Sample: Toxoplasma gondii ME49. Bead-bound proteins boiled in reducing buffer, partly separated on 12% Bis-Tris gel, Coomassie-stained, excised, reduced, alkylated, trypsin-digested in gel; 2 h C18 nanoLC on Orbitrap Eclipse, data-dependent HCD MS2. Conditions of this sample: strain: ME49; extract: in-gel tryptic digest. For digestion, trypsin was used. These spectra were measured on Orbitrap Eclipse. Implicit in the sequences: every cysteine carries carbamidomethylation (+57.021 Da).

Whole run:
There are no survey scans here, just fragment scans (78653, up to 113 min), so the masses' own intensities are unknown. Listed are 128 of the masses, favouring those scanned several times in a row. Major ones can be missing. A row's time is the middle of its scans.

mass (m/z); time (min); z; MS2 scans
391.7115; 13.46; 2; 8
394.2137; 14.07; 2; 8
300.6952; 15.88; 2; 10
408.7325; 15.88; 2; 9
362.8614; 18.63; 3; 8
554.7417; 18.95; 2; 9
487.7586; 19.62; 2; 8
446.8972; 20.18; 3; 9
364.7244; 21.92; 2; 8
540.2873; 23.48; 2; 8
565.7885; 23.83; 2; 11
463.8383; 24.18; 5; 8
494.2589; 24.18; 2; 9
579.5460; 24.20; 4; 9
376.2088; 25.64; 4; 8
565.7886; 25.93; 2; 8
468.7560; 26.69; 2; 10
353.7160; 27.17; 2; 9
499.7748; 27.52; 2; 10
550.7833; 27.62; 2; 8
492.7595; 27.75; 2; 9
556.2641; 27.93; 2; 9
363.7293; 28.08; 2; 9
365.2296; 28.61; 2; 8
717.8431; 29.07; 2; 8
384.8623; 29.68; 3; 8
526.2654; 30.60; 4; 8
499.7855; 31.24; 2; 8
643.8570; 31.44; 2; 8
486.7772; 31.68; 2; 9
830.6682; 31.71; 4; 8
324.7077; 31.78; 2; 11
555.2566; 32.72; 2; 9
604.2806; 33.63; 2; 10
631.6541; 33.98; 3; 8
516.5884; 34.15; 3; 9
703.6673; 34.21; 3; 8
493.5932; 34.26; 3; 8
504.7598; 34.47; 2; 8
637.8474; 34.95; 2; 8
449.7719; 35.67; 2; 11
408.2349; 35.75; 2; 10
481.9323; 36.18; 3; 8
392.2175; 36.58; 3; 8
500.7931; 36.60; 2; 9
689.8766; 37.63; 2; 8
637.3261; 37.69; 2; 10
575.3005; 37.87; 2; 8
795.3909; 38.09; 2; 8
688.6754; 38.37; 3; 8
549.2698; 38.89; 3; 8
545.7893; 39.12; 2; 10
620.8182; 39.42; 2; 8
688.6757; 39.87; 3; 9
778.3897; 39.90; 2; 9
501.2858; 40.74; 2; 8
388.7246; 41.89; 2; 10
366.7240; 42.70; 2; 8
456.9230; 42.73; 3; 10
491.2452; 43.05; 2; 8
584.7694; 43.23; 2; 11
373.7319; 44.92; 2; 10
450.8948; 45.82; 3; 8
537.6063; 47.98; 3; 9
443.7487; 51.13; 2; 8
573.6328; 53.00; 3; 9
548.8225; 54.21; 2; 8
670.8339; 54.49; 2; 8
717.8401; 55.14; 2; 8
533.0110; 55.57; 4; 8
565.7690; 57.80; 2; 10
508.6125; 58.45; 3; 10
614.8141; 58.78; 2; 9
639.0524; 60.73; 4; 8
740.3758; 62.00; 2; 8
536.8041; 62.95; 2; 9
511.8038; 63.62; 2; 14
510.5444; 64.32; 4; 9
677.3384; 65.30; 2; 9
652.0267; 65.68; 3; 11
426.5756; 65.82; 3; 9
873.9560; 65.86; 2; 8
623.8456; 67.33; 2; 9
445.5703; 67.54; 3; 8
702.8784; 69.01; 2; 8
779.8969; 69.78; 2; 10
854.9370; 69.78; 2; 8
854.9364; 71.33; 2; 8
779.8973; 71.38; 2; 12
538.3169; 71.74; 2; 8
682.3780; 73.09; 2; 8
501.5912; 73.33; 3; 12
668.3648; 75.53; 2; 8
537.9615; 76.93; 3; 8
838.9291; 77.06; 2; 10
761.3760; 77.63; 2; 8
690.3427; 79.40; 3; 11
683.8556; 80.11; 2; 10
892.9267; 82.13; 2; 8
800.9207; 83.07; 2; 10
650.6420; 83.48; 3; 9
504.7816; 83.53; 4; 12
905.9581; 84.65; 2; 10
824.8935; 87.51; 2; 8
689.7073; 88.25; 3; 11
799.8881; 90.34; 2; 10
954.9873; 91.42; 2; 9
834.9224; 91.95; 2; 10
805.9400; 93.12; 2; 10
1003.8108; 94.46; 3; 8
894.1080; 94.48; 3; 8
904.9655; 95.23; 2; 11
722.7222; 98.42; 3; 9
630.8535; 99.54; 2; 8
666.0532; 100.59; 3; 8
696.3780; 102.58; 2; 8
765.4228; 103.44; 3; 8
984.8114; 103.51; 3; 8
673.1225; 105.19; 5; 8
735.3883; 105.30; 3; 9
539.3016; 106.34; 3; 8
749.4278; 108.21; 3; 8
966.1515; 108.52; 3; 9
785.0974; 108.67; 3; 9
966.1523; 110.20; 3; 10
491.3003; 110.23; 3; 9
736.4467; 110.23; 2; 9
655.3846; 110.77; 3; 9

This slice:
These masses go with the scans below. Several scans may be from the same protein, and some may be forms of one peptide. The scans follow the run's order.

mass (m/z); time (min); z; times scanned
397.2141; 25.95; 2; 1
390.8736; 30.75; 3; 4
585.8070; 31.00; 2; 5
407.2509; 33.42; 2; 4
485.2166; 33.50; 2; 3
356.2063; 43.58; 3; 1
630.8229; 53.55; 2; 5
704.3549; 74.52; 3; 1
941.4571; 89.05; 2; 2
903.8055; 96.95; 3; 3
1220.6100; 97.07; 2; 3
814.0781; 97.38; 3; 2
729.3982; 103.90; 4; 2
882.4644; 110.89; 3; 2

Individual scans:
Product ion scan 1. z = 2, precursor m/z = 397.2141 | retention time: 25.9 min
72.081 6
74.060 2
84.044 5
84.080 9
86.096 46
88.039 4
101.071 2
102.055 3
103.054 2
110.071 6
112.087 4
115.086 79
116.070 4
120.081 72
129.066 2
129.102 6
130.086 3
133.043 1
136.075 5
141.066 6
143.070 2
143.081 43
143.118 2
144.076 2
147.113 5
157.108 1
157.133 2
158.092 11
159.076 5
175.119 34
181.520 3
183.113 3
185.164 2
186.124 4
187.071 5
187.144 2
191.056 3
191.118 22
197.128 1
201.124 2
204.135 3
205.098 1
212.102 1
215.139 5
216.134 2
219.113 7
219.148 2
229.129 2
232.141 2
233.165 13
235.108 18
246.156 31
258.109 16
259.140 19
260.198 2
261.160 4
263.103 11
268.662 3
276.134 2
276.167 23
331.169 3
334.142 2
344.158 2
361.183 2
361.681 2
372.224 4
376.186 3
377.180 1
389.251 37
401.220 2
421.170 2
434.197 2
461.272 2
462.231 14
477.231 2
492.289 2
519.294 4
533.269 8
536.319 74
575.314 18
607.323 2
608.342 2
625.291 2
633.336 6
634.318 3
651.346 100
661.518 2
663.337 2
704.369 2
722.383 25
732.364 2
Fragment ions: y1 (175.119) | y2 (276.167) | y3 (389.251) | y4 (536.319) | y4++ (268.662) | y5 (651.346) | y6 (722.383) | b2 (143.081) | b3 (258.109) | y1-H2O (157.108) | y1-NH3 (158.092) | y2-NH3 (259.140) | y3-NH3 (372.224) | y4-NH3 (519.294) | y5-H2O (633.336) | y5-NH3 (634.318) | y6-H2O (704.369) | a2 (115.086) | int. AD-CO (159.076) | int. AD (187.071) | int. IT-CO (187.144) | int. IT-H2O (197.128) | int. IT (215.139) | int. FI-CO (233.165) | int. DF-CO (235.108) | int. FI (261.160) | int. DF (263.103) | int. ADF (334.142) | int. DFI (376.186) | int. DFIT (477.231) | imm(T) (74.060) | imm(L/I) (86.096) | imm(D) (88.039) | imm(R-NH3) (112.087) | imm(F) (120.081)
Leading candidate: AADFITR
Estimated confidence: near certain
Protein: Transmembrane protein (TGME49_225150, S8EXB9)

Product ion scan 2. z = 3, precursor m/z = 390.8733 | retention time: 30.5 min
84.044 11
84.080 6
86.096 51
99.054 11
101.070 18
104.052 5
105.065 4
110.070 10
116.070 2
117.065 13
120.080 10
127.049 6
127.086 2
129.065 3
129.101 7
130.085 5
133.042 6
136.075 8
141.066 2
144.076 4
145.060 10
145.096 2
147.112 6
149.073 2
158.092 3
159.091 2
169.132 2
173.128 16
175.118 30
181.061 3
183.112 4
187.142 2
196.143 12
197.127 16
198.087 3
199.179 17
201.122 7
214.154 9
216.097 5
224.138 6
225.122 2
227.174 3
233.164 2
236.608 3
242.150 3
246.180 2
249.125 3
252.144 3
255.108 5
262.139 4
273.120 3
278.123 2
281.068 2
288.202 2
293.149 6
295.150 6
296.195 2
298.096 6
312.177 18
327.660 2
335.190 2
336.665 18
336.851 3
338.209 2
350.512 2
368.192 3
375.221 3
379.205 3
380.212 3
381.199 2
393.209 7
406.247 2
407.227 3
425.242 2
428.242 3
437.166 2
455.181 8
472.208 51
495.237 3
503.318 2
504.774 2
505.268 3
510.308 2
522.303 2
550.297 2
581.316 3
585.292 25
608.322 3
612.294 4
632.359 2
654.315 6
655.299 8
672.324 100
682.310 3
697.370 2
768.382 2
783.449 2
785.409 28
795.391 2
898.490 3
Fragment ions: y1 (175.118) | y2 (312.177) | y3 (472.208) | y3++ (236.608) | y4 (585.292) | y4++ (293.149) | y5 (672.324) | y5++ (336.665) | y6 (785.409) | y6++ (393.209) | y7 (898.490) | b2 (145.060) | b3 (273.120) | y1-NH3 (158.092) | y2-NH3 (295.150) | y3-NH3 (455.181) | y5-H2O (654.315) | y5-NH3 (655.299) | y5-H2O++ (327.660) | y6-NH3 (768.382) | y8-H2O++ (504.774) | y8-NH3++ (505.268) | b2-H2O (127.049) | b3-H2O (255.108) | b4-H2O (368.192) | a2 (117.065) | int. IS-CO (173.128) | int. IS-H2O (183.112) | int. SQ-H2O (198.087) | int. LI-CO (199.179) | int. IS (201.122) | int. QL-CO (214.154) | int. SQ (216.097) | int. LI (227.174) | int. QL (242.150) | int. CH (298.096) | imm(Q-NH3) (84.044) | imm(L/I) (86.096) | imm(Q) (101.070) | imm(H) (110.070) | imm(C(cam)) (133.042)
Leading candidate: GSQLISLCHR
Estimated confidence: near certain
Protein: Transmembrane protein (TGME49_225150, S8EXB9)

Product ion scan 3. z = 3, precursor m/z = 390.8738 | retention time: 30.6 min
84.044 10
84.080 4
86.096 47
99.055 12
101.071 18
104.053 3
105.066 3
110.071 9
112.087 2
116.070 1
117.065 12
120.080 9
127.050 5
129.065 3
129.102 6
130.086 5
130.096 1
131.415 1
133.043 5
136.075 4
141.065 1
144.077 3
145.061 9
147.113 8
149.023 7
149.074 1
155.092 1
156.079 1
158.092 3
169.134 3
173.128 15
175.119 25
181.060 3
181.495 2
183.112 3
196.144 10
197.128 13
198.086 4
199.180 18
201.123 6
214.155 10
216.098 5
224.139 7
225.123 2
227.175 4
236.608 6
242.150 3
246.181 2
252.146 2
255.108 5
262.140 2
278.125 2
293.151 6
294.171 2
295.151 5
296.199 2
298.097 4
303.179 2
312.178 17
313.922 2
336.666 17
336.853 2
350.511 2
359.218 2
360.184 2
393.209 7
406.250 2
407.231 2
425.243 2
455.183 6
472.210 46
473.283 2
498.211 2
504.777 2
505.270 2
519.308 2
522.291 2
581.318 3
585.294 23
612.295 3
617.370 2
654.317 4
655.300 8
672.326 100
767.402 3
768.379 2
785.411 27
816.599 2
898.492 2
The same precursor as scan 2 and at about the same time. Recurring here: that scan's y3++, y4, y4++, y5, y5++, y6, y6++ and y7.
Fragment ions: y1 (175.119) | y2 (312.178) | y3 (472.210) | y3++ (236.608) | y4 (585.294) | y4++ (293.151) | y5 (672.326) | y5++ (336.666) | y6 (785.411) | y6++ (393.209) | y7 (898.492) | b2 (145.061) | y1-NH3 (158.092) | y2-NH3 (295.151) | y3-NH3 (455.183) | y5-H2O (654.317) | y5-NH3 (655.300) | y6-H2O (767.402) | y6-NH3 (768.379) | y8-H2O++ (504.777) | y8-NH3++ (505.270) | b2-H2O (127.050) | b3-H2O (255.108) | a2 (117.065) | int. IS-CO (173.128) | int. IS-H2O (183.112) | int. SQ-H2O (198.086) | int. LI-CO (199.180) | int. IS (201.123) | int. QL-CO (214.155) | int. SQ (216.098) | int. LI (227.175) | int. QL (242.150) | int. CH (298.097) | int. SLCH (498.211) | imm(Q-NH3) (84.044) | imm(L/I) (86.096) | imm(Q) (101.071) | imm(H) (110.071) | imm(R-NH3) (112.087) | imm(C(cam)) (133.043)
Leading candidate: GSQLISLCHR
Estimated confidence: near certain
Protein: Transmembrane protein (TGME49_225150, S8EXB9)

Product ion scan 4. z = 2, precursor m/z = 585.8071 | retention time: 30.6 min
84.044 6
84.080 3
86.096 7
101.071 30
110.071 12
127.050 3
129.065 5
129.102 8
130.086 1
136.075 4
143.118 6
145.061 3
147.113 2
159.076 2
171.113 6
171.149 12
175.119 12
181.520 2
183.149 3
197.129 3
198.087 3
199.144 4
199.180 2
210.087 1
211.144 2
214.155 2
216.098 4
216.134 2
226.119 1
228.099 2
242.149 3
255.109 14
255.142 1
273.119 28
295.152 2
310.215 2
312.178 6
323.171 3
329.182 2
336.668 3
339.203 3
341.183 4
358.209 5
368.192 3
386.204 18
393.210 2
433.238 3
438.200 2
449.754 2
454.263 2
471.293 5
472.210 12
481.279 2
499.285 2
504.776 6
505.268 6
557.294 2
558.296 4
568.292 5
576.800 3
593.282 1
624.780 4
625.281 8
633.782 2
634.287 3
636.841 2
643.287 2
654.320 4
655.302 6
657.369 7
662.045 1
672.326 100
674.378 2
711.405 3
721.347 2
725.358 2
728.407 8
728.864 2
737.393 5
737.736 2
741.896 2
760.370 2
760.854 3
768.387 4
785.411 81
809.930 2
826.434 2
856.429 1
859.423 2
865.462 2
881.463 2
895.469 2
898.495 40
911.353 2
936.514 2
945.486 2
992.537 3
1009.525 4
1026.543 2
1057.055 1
Same neutral mass as scan 3, at another charge and at about the same time. Recurring here: scan 3's y1, y2, y3, y5, y5++, y6, y6++ and y7.
Fragment ions: y1 (175.119) | y2 (312.178) | y3 (472.210) | y5 (672.326) | y5++ (336.668) | y6 (785.411) | y6++ (393.210) | y7 (898.495) | y7++ (449.754) | y8 (1026.543) | y9++ (557.294) | b2 (145.061) | b3 (273.119) | b4 (386.204) | b5 (499.285) | y2-NH3 (295.152) | y5-H2O (654.320) | y5-NH3 (655.302) | y6-NH3 (768.387) | y7-NH3 (881.463) | y8-NH3 (1009.525) | y8-H2O++ (504.776) | y8-NH3++ (505.268) | b2-H2O (127.050) | b3-H2O (255.109) | b4-H2O (368.192) | b5-H2O (481.279) | a4 (358.209) | a5 (471.293) | precursor-H2O++ (576.800) | int. SQ-H2O (198.087) | int. QL-CO (214.155) | int. SQ (216.098) | int. QL (242.149) | int. SQL (329.182) | imm(Q-NH3) (84.044) | imm(L/I) (86.096) | imm(Q) (101.071) | imm(H) (110.071)
Leading candidate: GSQLISLCHR
Estimated confidence: near certain
Protein: Transmembrane protein (TGME49_225150, S8EXB9)

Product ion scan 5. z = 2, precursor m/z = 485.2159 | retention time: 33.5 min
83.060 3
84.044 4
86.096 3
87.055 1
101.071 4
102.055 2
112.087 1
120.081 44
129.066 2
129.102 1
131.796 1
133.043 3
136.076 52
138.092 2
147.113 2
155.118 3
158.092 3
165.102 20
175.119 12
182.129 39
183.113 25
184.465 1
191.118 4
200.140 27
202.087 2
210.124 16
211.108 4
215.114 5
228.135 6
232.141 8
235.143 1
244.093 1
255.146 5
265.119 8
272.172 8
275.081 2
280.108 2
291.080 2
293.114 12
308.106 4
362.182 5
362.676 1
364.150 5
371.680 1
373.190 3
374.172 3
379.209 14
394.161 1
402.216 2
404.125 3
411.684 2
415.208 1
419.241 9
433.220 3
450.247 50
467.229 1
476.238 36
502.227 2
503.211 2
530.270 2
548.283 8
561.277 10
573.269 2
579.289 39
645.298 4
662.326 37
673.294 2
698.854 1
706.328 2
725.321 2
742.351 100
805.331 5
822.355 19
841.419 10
Fragment ions: y1 (175.119) | y2 (272.172) | y3 (419.241) | y4 (548.283) | y5 (662.326) | y6 (822.355) | y6++ (411.684) | b2 (308.106) | y1-NH3 (158.092) | y2-NH3 (255.146) | y3-NH3 (402.216) | y4-H2O (530.270) | y5-NH3 (645.298) | y6-NH3 (805.331) | a2 (280.108) | int. EFP (374.172) | int. CNE (404.125) | imm(E-H2O) (84.044) | imm(N) (87.055) | imm(E) (102.055) | imm(R-NH3) (112.087) | imm(F) (120.081) | imm(C(cam)) (133.043)
Leading candidate: FCNEFPR
Estimated confidence: near certain
Protein: Transmembrane protein (TGME49_225150, S8EXB9)
Likely also present: QVYEAFGR/2 at m/z 485.24, with b2 (228.135) | y2 (232.141) | y3 (379.209) | y4 (450.247) | y5 (579.289) | y6 (742.351) | y7 (841.419)

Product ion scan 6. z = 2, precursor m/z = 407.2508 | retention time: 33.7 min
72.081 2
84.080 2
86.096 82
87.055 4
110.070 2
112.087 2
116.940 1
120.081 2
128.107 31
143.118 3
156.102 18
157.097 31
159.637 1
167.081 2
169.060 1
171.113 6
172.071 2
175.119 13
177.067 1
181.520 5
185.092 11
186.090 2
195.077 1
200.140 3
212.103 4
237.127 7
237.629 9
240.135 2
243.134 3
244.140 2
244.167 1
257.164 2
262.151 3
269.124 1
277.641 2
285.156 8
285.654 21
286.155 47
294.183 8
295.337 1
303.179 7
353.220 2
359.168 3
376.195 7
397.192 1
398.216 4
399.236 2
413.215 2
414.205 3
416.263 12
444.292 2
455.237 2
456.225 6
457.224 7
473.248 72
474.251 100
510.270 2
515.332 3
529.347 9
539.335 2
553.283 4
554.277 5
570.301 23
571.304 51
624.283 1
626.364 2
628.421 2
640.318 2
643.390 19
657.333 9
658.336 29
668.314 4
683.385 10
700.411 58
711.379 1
Fragment ions: y1 (175.119) | y2 (303.179) | y3 (416.263) | y4 (529.347) | y5 (643.390) | y6 (700.411) | b2 (171.113) | b3 (285.156) | y2-NH3 (286.155) | y3-NH3 (399.236) | y5-NH3 (626.364) | y6-NH3 (683.385) | a2 (143.118) | a3 (257.164) | imm(L/I) (86.096) | imm(N) (87.055) | imm(R-NH3) (112.087)
Leading candidate: IGNLLQR
Estimated confidence: near certain
Protein: Transmembrane protein (TGME49_225150, S8EXB9)

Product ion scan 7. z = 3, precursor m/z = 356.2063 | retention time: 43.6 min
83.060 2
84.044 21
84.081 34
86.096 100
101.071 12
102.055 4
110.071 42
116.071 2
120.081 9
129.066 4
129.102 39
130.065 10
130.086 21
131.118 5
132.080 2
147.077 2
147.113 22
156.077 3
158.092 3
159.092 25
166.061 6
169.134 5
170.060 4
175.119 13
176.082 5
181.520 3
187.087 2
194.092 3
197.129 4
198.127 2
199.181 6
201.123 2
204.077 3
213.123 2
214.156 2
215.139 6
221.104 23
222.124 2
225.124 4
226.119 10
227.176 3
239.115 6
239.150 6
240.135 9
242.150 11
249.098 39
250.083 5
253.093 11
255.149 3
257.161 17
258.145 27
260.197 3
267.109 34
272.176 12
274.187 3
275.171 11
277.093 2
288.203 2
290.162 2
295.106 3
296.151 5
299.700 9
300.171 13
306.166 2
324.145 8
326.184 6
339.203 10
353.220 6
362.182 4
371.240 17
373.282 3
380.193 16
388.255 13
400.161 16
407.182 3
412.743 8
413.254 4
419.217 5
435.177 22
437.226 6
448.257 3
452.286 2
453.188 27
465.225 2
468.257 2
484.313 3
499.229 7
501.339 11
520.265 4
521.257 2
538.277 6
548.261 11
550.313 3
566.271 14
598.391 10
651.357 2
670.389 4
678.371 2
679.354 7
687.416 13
Fragment ions: y1 (147.113) | y2 (275.171) | y3 (388.255) | y4 (501.339) | y5 (687.416) | y6++ (412.743) | b3 (380.193) | b4 (566.271) | b5 (679.354) | y1-H2O (129.102) | y1-NH3 (130.086) | y2-H2O (257.161) | y2-NH3 (258.145) | y4-NH3 (484.313) | y5-NH3 (670.389) | y7-H2O++ (468.257) | b2-H2O (225.124) | b3-H2O (362.182) | b4-H2O (548.261) | a2 (215.139) | a4 (538.277) | a5 (651.357) | int. WLL (413.254) | int. EHW-H2O (435.177) | int. HWL (437.226) | int. EHW (453.188) | int. HWLL (550.313) | imm(E-H2O) (84.044) | imm(K-NH3) (84.081) | imm(L/I) (86.096) | imm(Q) (101.071) | imm(E) (102.055) | imm(H) (110.071) | imm(W) (159.092)
Leading candidate: LEHWLLQK
Estimated confidence: near certain
Protein: Transmembrane protein (TGME49_225150, S8EXB9)

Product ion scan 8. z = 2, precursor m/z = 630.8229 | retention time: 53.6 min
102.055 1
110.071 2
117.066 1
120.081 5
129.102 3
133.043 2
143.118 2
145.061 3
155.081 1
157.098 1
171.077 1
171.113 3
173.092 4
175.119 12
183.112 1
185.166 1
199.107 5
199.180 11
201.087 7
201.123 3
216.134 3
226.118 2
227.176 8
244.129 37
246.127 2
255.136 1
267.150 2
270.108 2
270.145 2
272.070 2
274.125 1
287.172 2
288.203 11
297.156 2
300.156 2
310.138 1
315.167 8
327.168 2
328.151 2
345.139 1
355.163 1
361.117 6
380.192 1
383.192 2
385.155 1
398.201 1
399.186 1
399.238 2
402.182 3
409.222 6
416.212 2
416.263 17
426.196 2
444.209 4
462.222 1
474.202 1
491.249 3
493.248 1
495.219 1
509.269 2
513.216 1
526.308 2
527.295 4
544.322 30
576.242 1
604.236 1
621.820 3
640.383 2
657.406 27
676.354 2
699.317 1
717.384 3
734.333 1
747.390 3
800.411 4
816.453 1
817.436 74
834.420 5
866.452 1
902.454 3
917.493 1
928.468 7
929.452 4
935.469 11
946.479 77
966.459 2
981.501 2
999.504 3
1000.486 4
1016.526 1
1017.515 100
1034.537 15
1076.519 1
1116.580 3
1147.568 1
Fragment ions: y1 (175.119) | y2 (288.203) | y3 (416.263) | y4 (544.322) | y5 (657.406) | y6 (817.436) | y6++ (409.222) | y7 (946.479) | y8 (1017.515) | y9 (1116.580) | b2 (145.061) | b3 (244.129) | b4 (315.167) | b5 (444.209) | b6 (604.236) | y3-NH3 (399.238) | y4-H2O (526.308) | y4-NH3 (527.295) | y5-NH3 (640.383) | y6-NH3 (800.411) | y7-H2O (928.468) | y7-NH3 (929.452) | y8-H2O (999.504) | y8-NH3 (1000.486) | b3-H2O (226.118) | b4-H2O (297.156) | b5-H2O (426.196) | b7-H2O (699.317) | a2 (117.066) | a3 (216.134) | a4 (287.172) | a5 (416.212) | a6 (576.242) | precursor-H2O++ (621.820) | int. GV-CO (129.102) | int. VA-CO (143.118) | int. GV (157.098) | int. VA (171.113) | int. AE-CO (173.092) | int. AE (201.087) | int. CL-CO (246.127) | int. CL (274.125) | int. VAE (300.156) | int. AEC (361.117) | int. CLQ (402.182) | int. AECL (474.202) | imm(E) (102.055) | imm(C(cam)) (133.043)
Leading candidate: SGVAECLQQLR
Estimated confidence: near certain
Protein: Transmembrane protein (TGME49_225150, S8EXB9)
Likely also present: LIVTSATLDAEK/2 at m/z 630.86, with b2 (227.176) | y4 (462.222) | y6 (676.354) | y7 (747.390) | y8 (834.420) | y9 (935.469) | y10 (1034.537)

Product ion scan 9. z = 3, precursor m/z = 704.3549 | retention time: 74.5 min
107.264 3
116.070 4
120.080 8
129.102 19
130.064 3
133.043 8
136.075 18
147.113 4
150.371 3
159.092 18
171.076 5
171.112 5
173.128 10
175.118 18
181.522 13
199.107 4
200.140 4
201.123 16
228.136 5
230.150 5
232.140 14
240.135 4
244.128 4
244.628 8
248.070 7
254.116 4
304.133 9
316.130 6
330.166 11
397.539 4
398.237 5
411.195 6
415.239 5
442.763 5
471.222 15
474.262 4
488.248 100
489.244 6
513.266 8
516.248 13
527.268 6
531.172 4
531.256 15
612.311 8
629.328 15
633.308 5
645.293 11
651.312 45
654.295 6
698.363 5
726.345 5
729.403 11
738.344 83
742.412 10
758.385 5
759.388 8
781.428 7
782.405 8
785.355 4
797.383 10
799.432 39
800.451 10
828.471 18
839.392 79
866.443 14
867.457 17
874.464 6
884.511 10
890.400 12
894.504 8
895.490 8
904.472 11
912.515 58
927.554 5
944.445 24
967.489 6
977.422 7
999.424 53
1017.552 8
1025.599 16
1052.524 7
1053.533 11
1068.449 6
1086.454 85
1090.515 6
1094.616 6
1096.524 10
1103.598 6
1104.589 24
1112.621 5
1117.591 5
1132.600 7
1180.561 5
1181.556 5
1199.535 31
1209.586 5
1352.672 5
Fragment ions: y1 (175.118) | y4 (488.248) | y4++ (244.628) | y5 (651.312) | y6 (738.344) | y7 (839.392) | y8 (999.424) | y9 (1086.454) | y10 (1199.535) | b2 (230.150) | b6 (629.328) | b7 (742.412) | b8 (799.432) | b9 (912.515) | b10 (1025.599) | y4-NH3 (471.222) | y7-H2O++ (411.195) | y9-H2O (1068.449) | b8-H2O (781.428) | b8-NH3 (782.405) | b9-H2O (894.504) | b9-NH3 (895.490) | b11-H2O (1094.616) | int. GL (171.112) | int. LS-CO (173.128) | int. LN-CO (200.140) | int. LS (201.123) | int. LN (228.136) | int. KD (244.128) | int. SC (248.070) | imm(C(cam)) (133.043) | imm(Y) (136.075)
Leading candidate: TKDGLNLGILSCTSYPSER
Estimated confidence: near certain
Protein: Transmembrane protein (TGME49_225150, S8EXB9)

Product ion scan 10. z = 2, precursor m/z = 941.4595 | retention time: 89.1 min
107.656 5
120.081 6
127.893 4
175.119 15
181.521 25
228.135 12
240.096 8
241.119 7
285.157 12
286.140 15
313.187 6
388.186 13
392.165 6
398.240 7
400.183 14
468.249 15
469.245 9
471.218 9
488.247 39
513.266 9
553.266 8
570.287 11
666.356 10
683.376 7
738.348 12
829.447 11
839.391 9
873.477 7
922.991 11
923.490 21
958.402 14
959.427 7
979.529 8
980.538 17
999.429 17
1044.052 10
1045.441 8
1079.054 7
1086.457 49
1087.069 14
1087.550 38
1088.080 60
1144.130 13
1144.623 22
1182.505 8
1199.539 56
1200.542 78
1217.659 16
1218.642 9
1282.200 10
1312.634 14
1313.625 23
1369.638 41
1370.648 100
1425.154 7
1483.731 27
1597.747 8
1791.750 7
Relative to scan 9, this peptide measures about 229.14 Da lighter. Shared peaks include scan 9's y1, y4, y6, y7, y8, y9 and y10. Moved by the same mass: scan 9's b6 to 400.183 (b4 here), b7 to 513.266 (b5 here), b8 to 570.287 (b6 here), b9 to 683.376 (b7 here).
Fragment ions: y1 (175.119) | y4 (488.247) | y6 (738.348) | y7 (839.391) | y8 (999.429) | y9 (1086.457) | y10 (1199.539) | y11 (1312.634) | y12 (1369.638) | b3 (286.140) | b4 (400.183) | b5 (513.266) | b6 (570.287) | b7 (683.376) | y4-NH3 (471.218) | y10-NH3 (1182.505) | b6-NH3 (553.266) | b7-NH3 (666.356) | int. GLN (285.157) | int. GLNL (398.240) | y10 iso1 (1200.542) | y11 iso1 (1313.625)
Leading candidate: DGLNLGILSCTSYPSER
Estimated confidence: near certain
Protein: Transmembrane protein (TGME49_225150, S8EXB9)

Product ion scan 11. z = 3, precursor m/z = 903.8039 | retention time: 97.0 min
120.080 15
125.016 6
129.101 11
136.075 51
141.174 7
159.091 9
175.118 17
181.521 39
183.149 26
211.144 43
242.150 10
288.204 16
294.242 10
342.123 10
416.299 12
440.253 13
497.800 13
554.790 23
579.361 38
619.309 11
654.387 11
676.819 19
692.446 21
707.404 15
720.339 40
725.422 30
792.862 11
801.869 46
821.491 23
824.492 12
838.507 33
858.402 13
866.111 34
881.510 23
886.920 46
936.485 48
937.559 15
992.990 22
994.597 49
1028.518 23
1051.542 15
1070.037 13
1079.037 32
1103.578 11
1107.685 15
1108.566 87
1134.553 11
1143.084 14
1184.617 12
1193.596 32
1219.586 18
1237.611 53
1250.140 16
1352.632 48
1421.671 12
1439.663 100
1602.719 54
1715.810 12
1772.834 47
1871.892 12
Fragment ions: y1 (175.118) | y2 (288.204) | y3 (416.299) | y4 (579.361) | y5 (692.446) | y6 (821.491) | y8 (1051.542) | y9 (1108.566) | y9++ (554.790) | y10 (1237.611) | y10++ (619.309) | y11 (1352.632) | y11++ (676.819) | y12 (1439.663) | y12++ (720.339) | y13 (1602.719) | y13++ (801.869) | y14 (1715.810) | y14++ (858.402) | y15 (1772.834) | y15++ (886.920) | y16 (1871.892) | y17++ (992.990) | y18++ (1028.518) | y19++ (1079.037) | y20++ (1143.084) | y21++ (1193.596) | y22++ (1250.140) | y23+++ (866.111) | b2 (211.144) | b6 (654.387) | b7 (725.422) | b8 (838.507) | b9 (937.559) | b10 (994.597) | b11 (1107.685) | y10-H2O (1219.586) | y12-H2O (1421.671) | y13-H2O++ (792.862) | y19-H2O++ (1070.037) | y20-NH3++ (1134.553) | b7-H2O (707.404) | a2 (183.149) | int. PLTQ (440.253) | imm(Y) (136.075)
Leading candidate: LPLTQTALVGLYSDEGDDELYKLR
Estimated confidence: near certain
Protein: Transmembrane protein (TGME49_225150, S8EXB9)

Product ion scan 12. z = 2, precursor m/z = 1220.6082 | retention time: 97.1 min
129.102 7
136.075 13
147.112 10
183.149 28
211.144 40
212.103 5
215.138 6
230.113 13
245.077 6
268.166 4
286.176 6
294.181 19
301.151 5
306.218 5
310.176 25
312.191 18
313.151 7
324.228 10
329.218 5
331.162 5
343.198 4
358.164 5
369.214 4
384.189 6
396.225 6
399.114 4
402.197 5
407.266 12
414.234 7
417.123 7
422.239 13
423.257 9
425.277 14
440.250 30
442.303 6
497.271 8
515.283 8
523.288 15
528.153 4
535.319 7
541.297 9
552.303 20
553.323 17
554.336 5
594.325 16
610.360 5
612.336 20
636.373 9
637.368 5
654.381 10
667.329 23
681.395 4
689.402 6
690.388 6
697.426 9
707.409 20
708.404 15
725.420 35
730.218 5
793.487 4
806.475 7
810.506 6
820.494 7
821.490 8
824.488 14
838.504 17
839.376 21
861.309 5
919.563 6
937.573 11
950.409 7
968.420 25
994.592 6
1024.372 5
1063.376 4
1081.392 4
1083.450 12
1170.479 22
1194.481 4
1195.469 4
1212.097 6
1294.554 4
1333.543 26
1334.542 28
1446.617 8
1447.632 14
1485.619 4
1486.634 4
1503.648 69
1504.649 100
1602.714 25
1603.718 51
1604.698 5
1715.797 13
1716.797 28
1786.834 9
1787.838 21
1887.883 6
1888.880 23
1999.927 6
Relative to scan 11, this peptide measures about 269.19 Da lighter. Recurring here: that scan's b2, b6, b7, b8, b9 and b10. Shifted by that mass: that scan's y3 to 147.112 (y1 here), y4 to 310.176 (y2 here), y5 to 423.257 (y3 here), y6 to 552.303 (y4 here), y9 to 839.376 (y7 here).
Fragment ions: y1 (147.112) | y2 (310.176) | y3 (423.257) | y4 (552.303) | y5 (667.329) | y7 (839.376) | y8 (968.420) | y9 (1083.450) | y10 (1170.479) | y11 (1333.543) | y12 (1446.617) | y13 (1503.648) | y14 (1602.714) | y15 (1715.797) | y16 (1786.834) | y17 (1887.883) | b2 (211.144) | b3 (324.228) | b4 (425.277) | b6 (654.381) | b7 (725.420) | b8 (838.504) | b9 (937.573) | b10 (994.592) | y1-H2O (129.102) | y8-H2O (950.409) | y13-NH3 (1486.634) | b3-H2O (306.218) | b4-H2O (407.266) | b5-H2O (535.319) | b6-H2O (636.373) | b7-H2O (707.409) | b8-H2O (820.494) | b9-H2O (919.563) | a2 (183.149) | a7 (697.426) | a8 (810.506) | precursor-NH3++ (1212.097) | int. TQ-H2O (212.103) | int. LT (215.138) | int. TQ (230.113) | int. DE (245.077) | int. TAL-H2O (268.166) | int. TAL (286.176) | int. PLT-H2O (294.181) | int. QTA (301.151) | int. PLT (312.191) | int. TQT-H2O (313.151) | int. TQT (331.162) | int. LTQ (343.198) | int. TQTA (402.197) | int. QTAL (414.234) | int. DEGD (417.123) | int. PLTQ (440.250) | int. PLTQT (541.297) | int. PLTQTA (612.336) | imm(Y) (136.075) | y11 iso1 (1334.542) | y12 iso1 (1447.632) | y13 iso1 (1504.649)
Leading candidate: LPLTQTALVGLYSDEGDDELYK
Estimated confidence: near certain
Protein: Transmembrane protein (TGME49_225150, S8EXB9)

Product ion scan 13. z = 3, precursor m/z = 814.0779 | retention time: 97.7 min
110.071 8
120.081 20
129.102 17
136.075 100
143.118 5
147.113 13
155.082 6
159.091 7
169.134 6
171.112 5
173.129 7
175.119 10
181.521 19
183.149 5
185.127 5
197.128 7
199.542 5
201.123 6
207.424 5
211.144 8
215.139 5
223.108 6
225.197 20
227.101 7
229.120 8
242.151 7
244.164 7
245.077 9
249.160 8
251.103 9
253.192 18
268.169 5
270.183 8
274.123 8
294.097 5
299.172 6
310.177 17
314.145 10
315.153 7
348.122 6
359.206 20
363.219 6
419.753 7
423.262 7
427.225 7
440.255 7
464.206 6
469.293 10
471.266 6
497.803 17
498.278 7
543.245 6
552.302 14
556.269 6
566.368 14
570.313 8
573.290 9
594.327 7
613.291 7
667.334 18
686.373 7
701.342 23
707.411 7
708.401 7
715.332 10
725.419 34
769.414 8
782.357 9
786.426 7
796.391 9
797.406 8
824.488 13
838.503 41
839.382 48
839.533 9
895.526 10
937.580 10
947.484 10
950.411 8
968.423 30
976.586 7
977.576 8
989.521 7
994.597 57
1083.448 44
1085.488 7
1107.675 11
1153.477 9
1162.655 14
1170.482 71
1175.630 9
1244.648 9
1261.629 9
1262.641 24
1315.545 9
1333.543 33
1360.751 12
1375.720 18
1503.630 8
The same neutral mass as scan 12, in a different charge state. Shared peaks include that scan's y3, y4, y5, y7, y8, y9, y10 and y11.
Fragment ions: y1 (147.113) | y2 (310.177) | y3 (423.262) | y4 (552.302) | y5 (667.334) | y6 (782.357) | y7 (839.382) | y8 (968.423) | y9 (1083.448) | y10 (1170.482) | y11 (1333.543) | b2 (211.144) | b7 (725.419) | b8 (838.503) | b9 (937.580) | b10 (994.597) | b11 (1107.675) | y1-H2O (129.102) | y8-H2O (950.411) | y11-H2O (1315.545) | b7-H2O (707.411) | b7-NH3 (708.401) | b10-H2O (976.586) | b10-NH3 (977.576) | a2 (183.149) | int. GL-CO (143.118) | int. GL (171.112) | int. AL (185.127) | int. LT-H2O (197.128) | int. LT (215.139) | int. YS-CO (223.108) | int. DE (245.077) | int. YS (251.103) | int. LVG (270.183) | imm(Y) (136.075)
Leading candidate: LPLTQTALVGLYSDEGDDELYK
Estimated confidence: near certain
Protein: Transmembrane protein (TGME49_225150, S8EXB9)

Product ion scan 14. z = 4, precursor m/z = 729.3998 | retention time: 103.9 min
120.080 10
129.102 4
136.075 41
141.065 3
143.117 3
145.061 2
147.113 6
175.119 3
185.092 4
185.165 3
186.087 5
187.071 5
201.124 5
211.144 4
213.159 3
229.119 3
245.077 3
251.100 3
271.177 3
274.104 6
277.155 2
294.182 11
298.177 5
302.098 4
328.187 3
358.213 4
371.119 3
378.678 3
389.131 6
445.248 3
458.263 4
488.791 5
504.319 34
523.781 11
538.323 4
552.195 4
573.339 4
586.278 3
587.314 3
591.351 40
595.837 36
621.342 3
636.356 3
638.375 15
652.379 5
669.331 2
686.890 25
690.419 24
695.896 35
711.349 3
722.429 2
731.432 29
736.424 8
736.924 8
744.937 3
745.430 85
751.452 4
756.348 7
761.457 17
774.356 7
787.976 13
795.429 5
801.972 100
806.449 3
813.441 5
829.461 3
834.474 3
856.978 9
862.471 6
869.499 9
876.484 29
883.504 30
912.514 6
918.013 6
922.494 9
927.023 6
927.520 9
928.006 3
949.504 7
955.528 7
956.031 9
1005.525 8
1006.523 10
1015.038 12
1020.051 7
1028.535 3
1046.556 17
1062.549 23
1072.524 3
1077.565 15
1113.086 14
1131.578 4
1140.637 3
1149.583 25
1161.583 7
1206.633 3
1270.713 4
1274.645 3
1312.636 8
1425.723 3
Fragment ions: y1 (147.113) | y2 (294.182) | y4 (504.319) | y5 (591.351) | y6 (690.419) | y7 (761.457) | y8 (876.484) | y9 (1005.525) | y10 (1062.549) | y11 (1149.583) | y12 (1312.636) | y13 (1425.723) | b4+++ (175.119) | b5 (638.375) | b6 (751.452) | b8++ (488.791) | b9++ (538.323) | b10++ (595.837) | b11++ (652.379) | b12++ (695.896) | b13++ (745.430) | b14++ (801.972) | b15++ (883.504) | b16++ (927.023) | b17++ (955.528) | b18++ (1020.051) | b19++ (1077.565) | b20++ (1113.086) | y1-H2O (129.102) | y2-NH3 (277.155) | y5-H2O (573.339) | y11-H2O (1131.578) | b5-NH3 (621.342) | b12-H2O++ (686.890) | b13-H2O++ (736.424) | b16-H2O++ (918.013) | int. SG (145.061) | int. SP (185.092) | int. VL-CO (185.165) | int. GE (187.071) | int. LS (201.124) | int. LP (211.144) | int. VL (213.159) | int. DL (229.119) | int. ED (245.077) | int. SGE (274.104) | int. SPL (298.177) | int. GED (302.098) | int. VDL (328.187) | int. PLF (358.213) | int. SGED (389.131) | int. SPLF (445.248) | imm(F) (120.080) | imm(Y) (136.075) | b13-H2O++ iso1 (736.924) | b16++ iso1 (927.520) | b17++ iso1 (956.031) | y9 iso1 (1006.523)
Leading candidate: LRRPDLPQVDLSVLYSGEDAVSPLFK
Estimated confidence: near certain
Protein: Transmembrane protein (TGME49_225150, S8EXB9)

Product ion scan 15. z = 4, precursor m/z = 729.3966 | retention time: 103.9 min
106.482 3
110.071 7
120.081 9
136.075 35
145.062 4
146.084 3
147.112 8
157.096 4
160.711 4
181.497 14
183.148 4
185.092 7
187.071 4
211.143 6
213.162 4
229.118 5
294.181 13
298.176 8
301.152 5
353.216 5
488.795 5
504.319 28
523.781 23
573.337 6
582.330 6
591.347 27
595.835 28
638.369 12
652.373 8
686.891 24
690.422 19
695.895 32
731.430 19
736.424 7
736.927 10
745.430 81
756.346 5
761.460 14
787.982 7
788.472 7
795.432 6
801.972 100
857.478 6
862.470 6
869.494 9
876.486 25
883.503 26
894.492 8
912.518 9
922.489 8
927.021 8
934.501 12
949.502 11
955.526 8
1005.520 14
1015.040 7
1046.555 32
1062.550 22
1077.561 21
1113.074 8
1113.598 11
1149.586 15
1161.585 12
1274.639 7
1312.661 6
The same precursor as scan 14 and at about the same time. Shared peaks include scan 14's y5, y6, y7, y8, y9, y10, y11 and y12.
Fragment ions: y1 (147.112) | y2 (294.181) | y4 (504.319) | y5 (591.347) | y6 (690.422) | y7 (761.460) | y8 (876.486) | y9 (1005.520) | y10 (1062.550) | y11 (1149.586) | y12 (1312.661) | y25+++ (934.501) | b5 (638.369) | b8++ (488.795) | b10++ (595.835) | b11++ (652.373) | b12++ (695.895) | b13++ (745.430) | b14++ (801.972) | b15++ (883.503) | b16++ (927.021) | b17++ (955.526) | b19++ (1077.561) | b20++ (1113.074) | y5-H2O (573.337) | b12-H2O++ (686.891) | b13-H2O++ (736.424) | b13-NH3++ (736.927) | int. SG (145.062) | int. SP-CO (157.096) | int. LP-CO (183.148) | int. SP (185.092) | int. GE (187.071) | int. LP (211.143) | int. VL (213.162) | int. DL (229.118) | int. SPL (298.176) | imm(F) (120.081) | imm(Y) (136.075)
Leading candidate: LRRPDLPQVDLSVLYSGEDAVSPLFK
Estimated confidence: near certain
Protein: Transmembrane protein (TGME49_225150, S8EXB9)

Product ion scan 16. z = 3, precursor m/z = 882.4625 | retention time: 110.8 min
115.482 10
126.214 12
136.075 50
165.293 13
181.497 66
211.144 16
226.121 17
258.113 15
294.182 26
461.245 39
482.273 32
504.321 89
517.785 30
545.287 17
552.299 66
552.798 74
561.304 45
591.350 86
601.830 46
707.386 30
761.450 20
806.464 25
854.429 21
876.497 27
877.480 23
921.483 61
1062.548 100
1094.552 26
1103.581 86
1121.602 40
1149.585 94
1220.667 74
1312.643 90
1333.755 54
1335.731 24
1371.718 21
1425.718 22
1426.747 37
Against scan 15, the neutral mass is about 269.19 Da lighter. Recurring here: that scan's y2, y4, y5, y7, y8, y10, y11 and y12. Shifted by that mass, divided by the ion's charge: that scan's b10++ to 461.245 (b8++ here), b11++ to 517.785 (b9++ here), b12++ to 561.304 (b10++ here).
Fragment ions: y2 (294.182) | y4 (504.321) | y5 (591.350) | y7 (761.450) | y8 (876.497) | y10 (1062.548) | y11 (1149.585) | y12 (1312.643) | y13 (1425.718) | b4 (482.273) | b6 (707.386) | b7 (806.464) | b8 (921.483) | b8++ (461.245) | b9++ (517.785) | b10 (1121.602) | b10++ (561.304) | b11 (1220.667) | b12 (1333.755) | b10-H2O (1103.581) | b10-H2O++ (552.299) | b10-NH3++ (552.798) | b11-H2O++ (601.830) | int. LP (211.144) | int. PQ (226.121) | imm(Y) (136.075)
Leading candidate: RPDLPQVDLSVLYSGEDAVSPLFK
Estimated confidence: near certain
Protein: Transmembrane protein (TGME49_225150, S8EXB9)

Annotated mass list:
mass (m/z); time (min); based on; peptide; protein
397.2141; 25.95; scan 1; AADFITR; Transmembrane protein (S8EXB9)
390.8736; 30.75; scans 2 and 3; GSQLISLCHR; Transmembrane protein (S8EXB9)
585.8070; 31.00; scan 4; GSQLISLCHR; Transmembrane protein (S8EXB9)
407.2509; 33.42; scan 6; IGNLLQR; Transmembrane protein (S8EXB9)
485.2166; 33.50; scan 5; FCNEFPR; Transmembrane protein (S8EXB9)
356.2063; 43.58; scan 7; LEHWLLQK; Transmembrane protein (S8EXB9)
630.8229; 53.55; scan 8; SGVAECLQQLR; Transmembrane protein (S8EXB9)
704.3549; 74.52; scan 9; TKDGLNLGILSCTSYPSER; Transmembrane protein (S8EXB9)
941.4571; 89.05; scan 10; DGLNLGILSCTSYPSER; Transmembrane protein (S8EXB9)
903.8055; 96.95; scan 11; LPLTQTALVGLYSDEGDDELYKLR; Transmembrane protein (S8EXB9)
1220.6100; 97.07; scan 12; LPLTQTALVGLYSDEGDDELYK; Transmembrane protein (S8EXB9)
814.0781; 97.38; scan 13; LPLTQTALVGLYSDEGDDELYK; Transmembrane protein (S8EXB9)
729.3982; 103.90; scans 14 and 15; LRRPDLPQVDLSVLYSGEDAVSPLFK; Transmembrane protein (S8EXB9)
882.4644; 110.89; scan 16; RPDLPQVDLSVLYSGEDAVSPLFK; Transmembrane protein (S8EXB9)

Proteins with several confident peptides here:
- Scans 1, 2, 3, 4, 5, 6, 7, 8, 9, 10, 11, 12, 13, 14, 15 and 16: 12 peptides of Transmembrane protein (TGME49_225150, S8EXB9). These scans cover residues 76-89, 108-126, 134-158 and 168-226 of its 691 residues.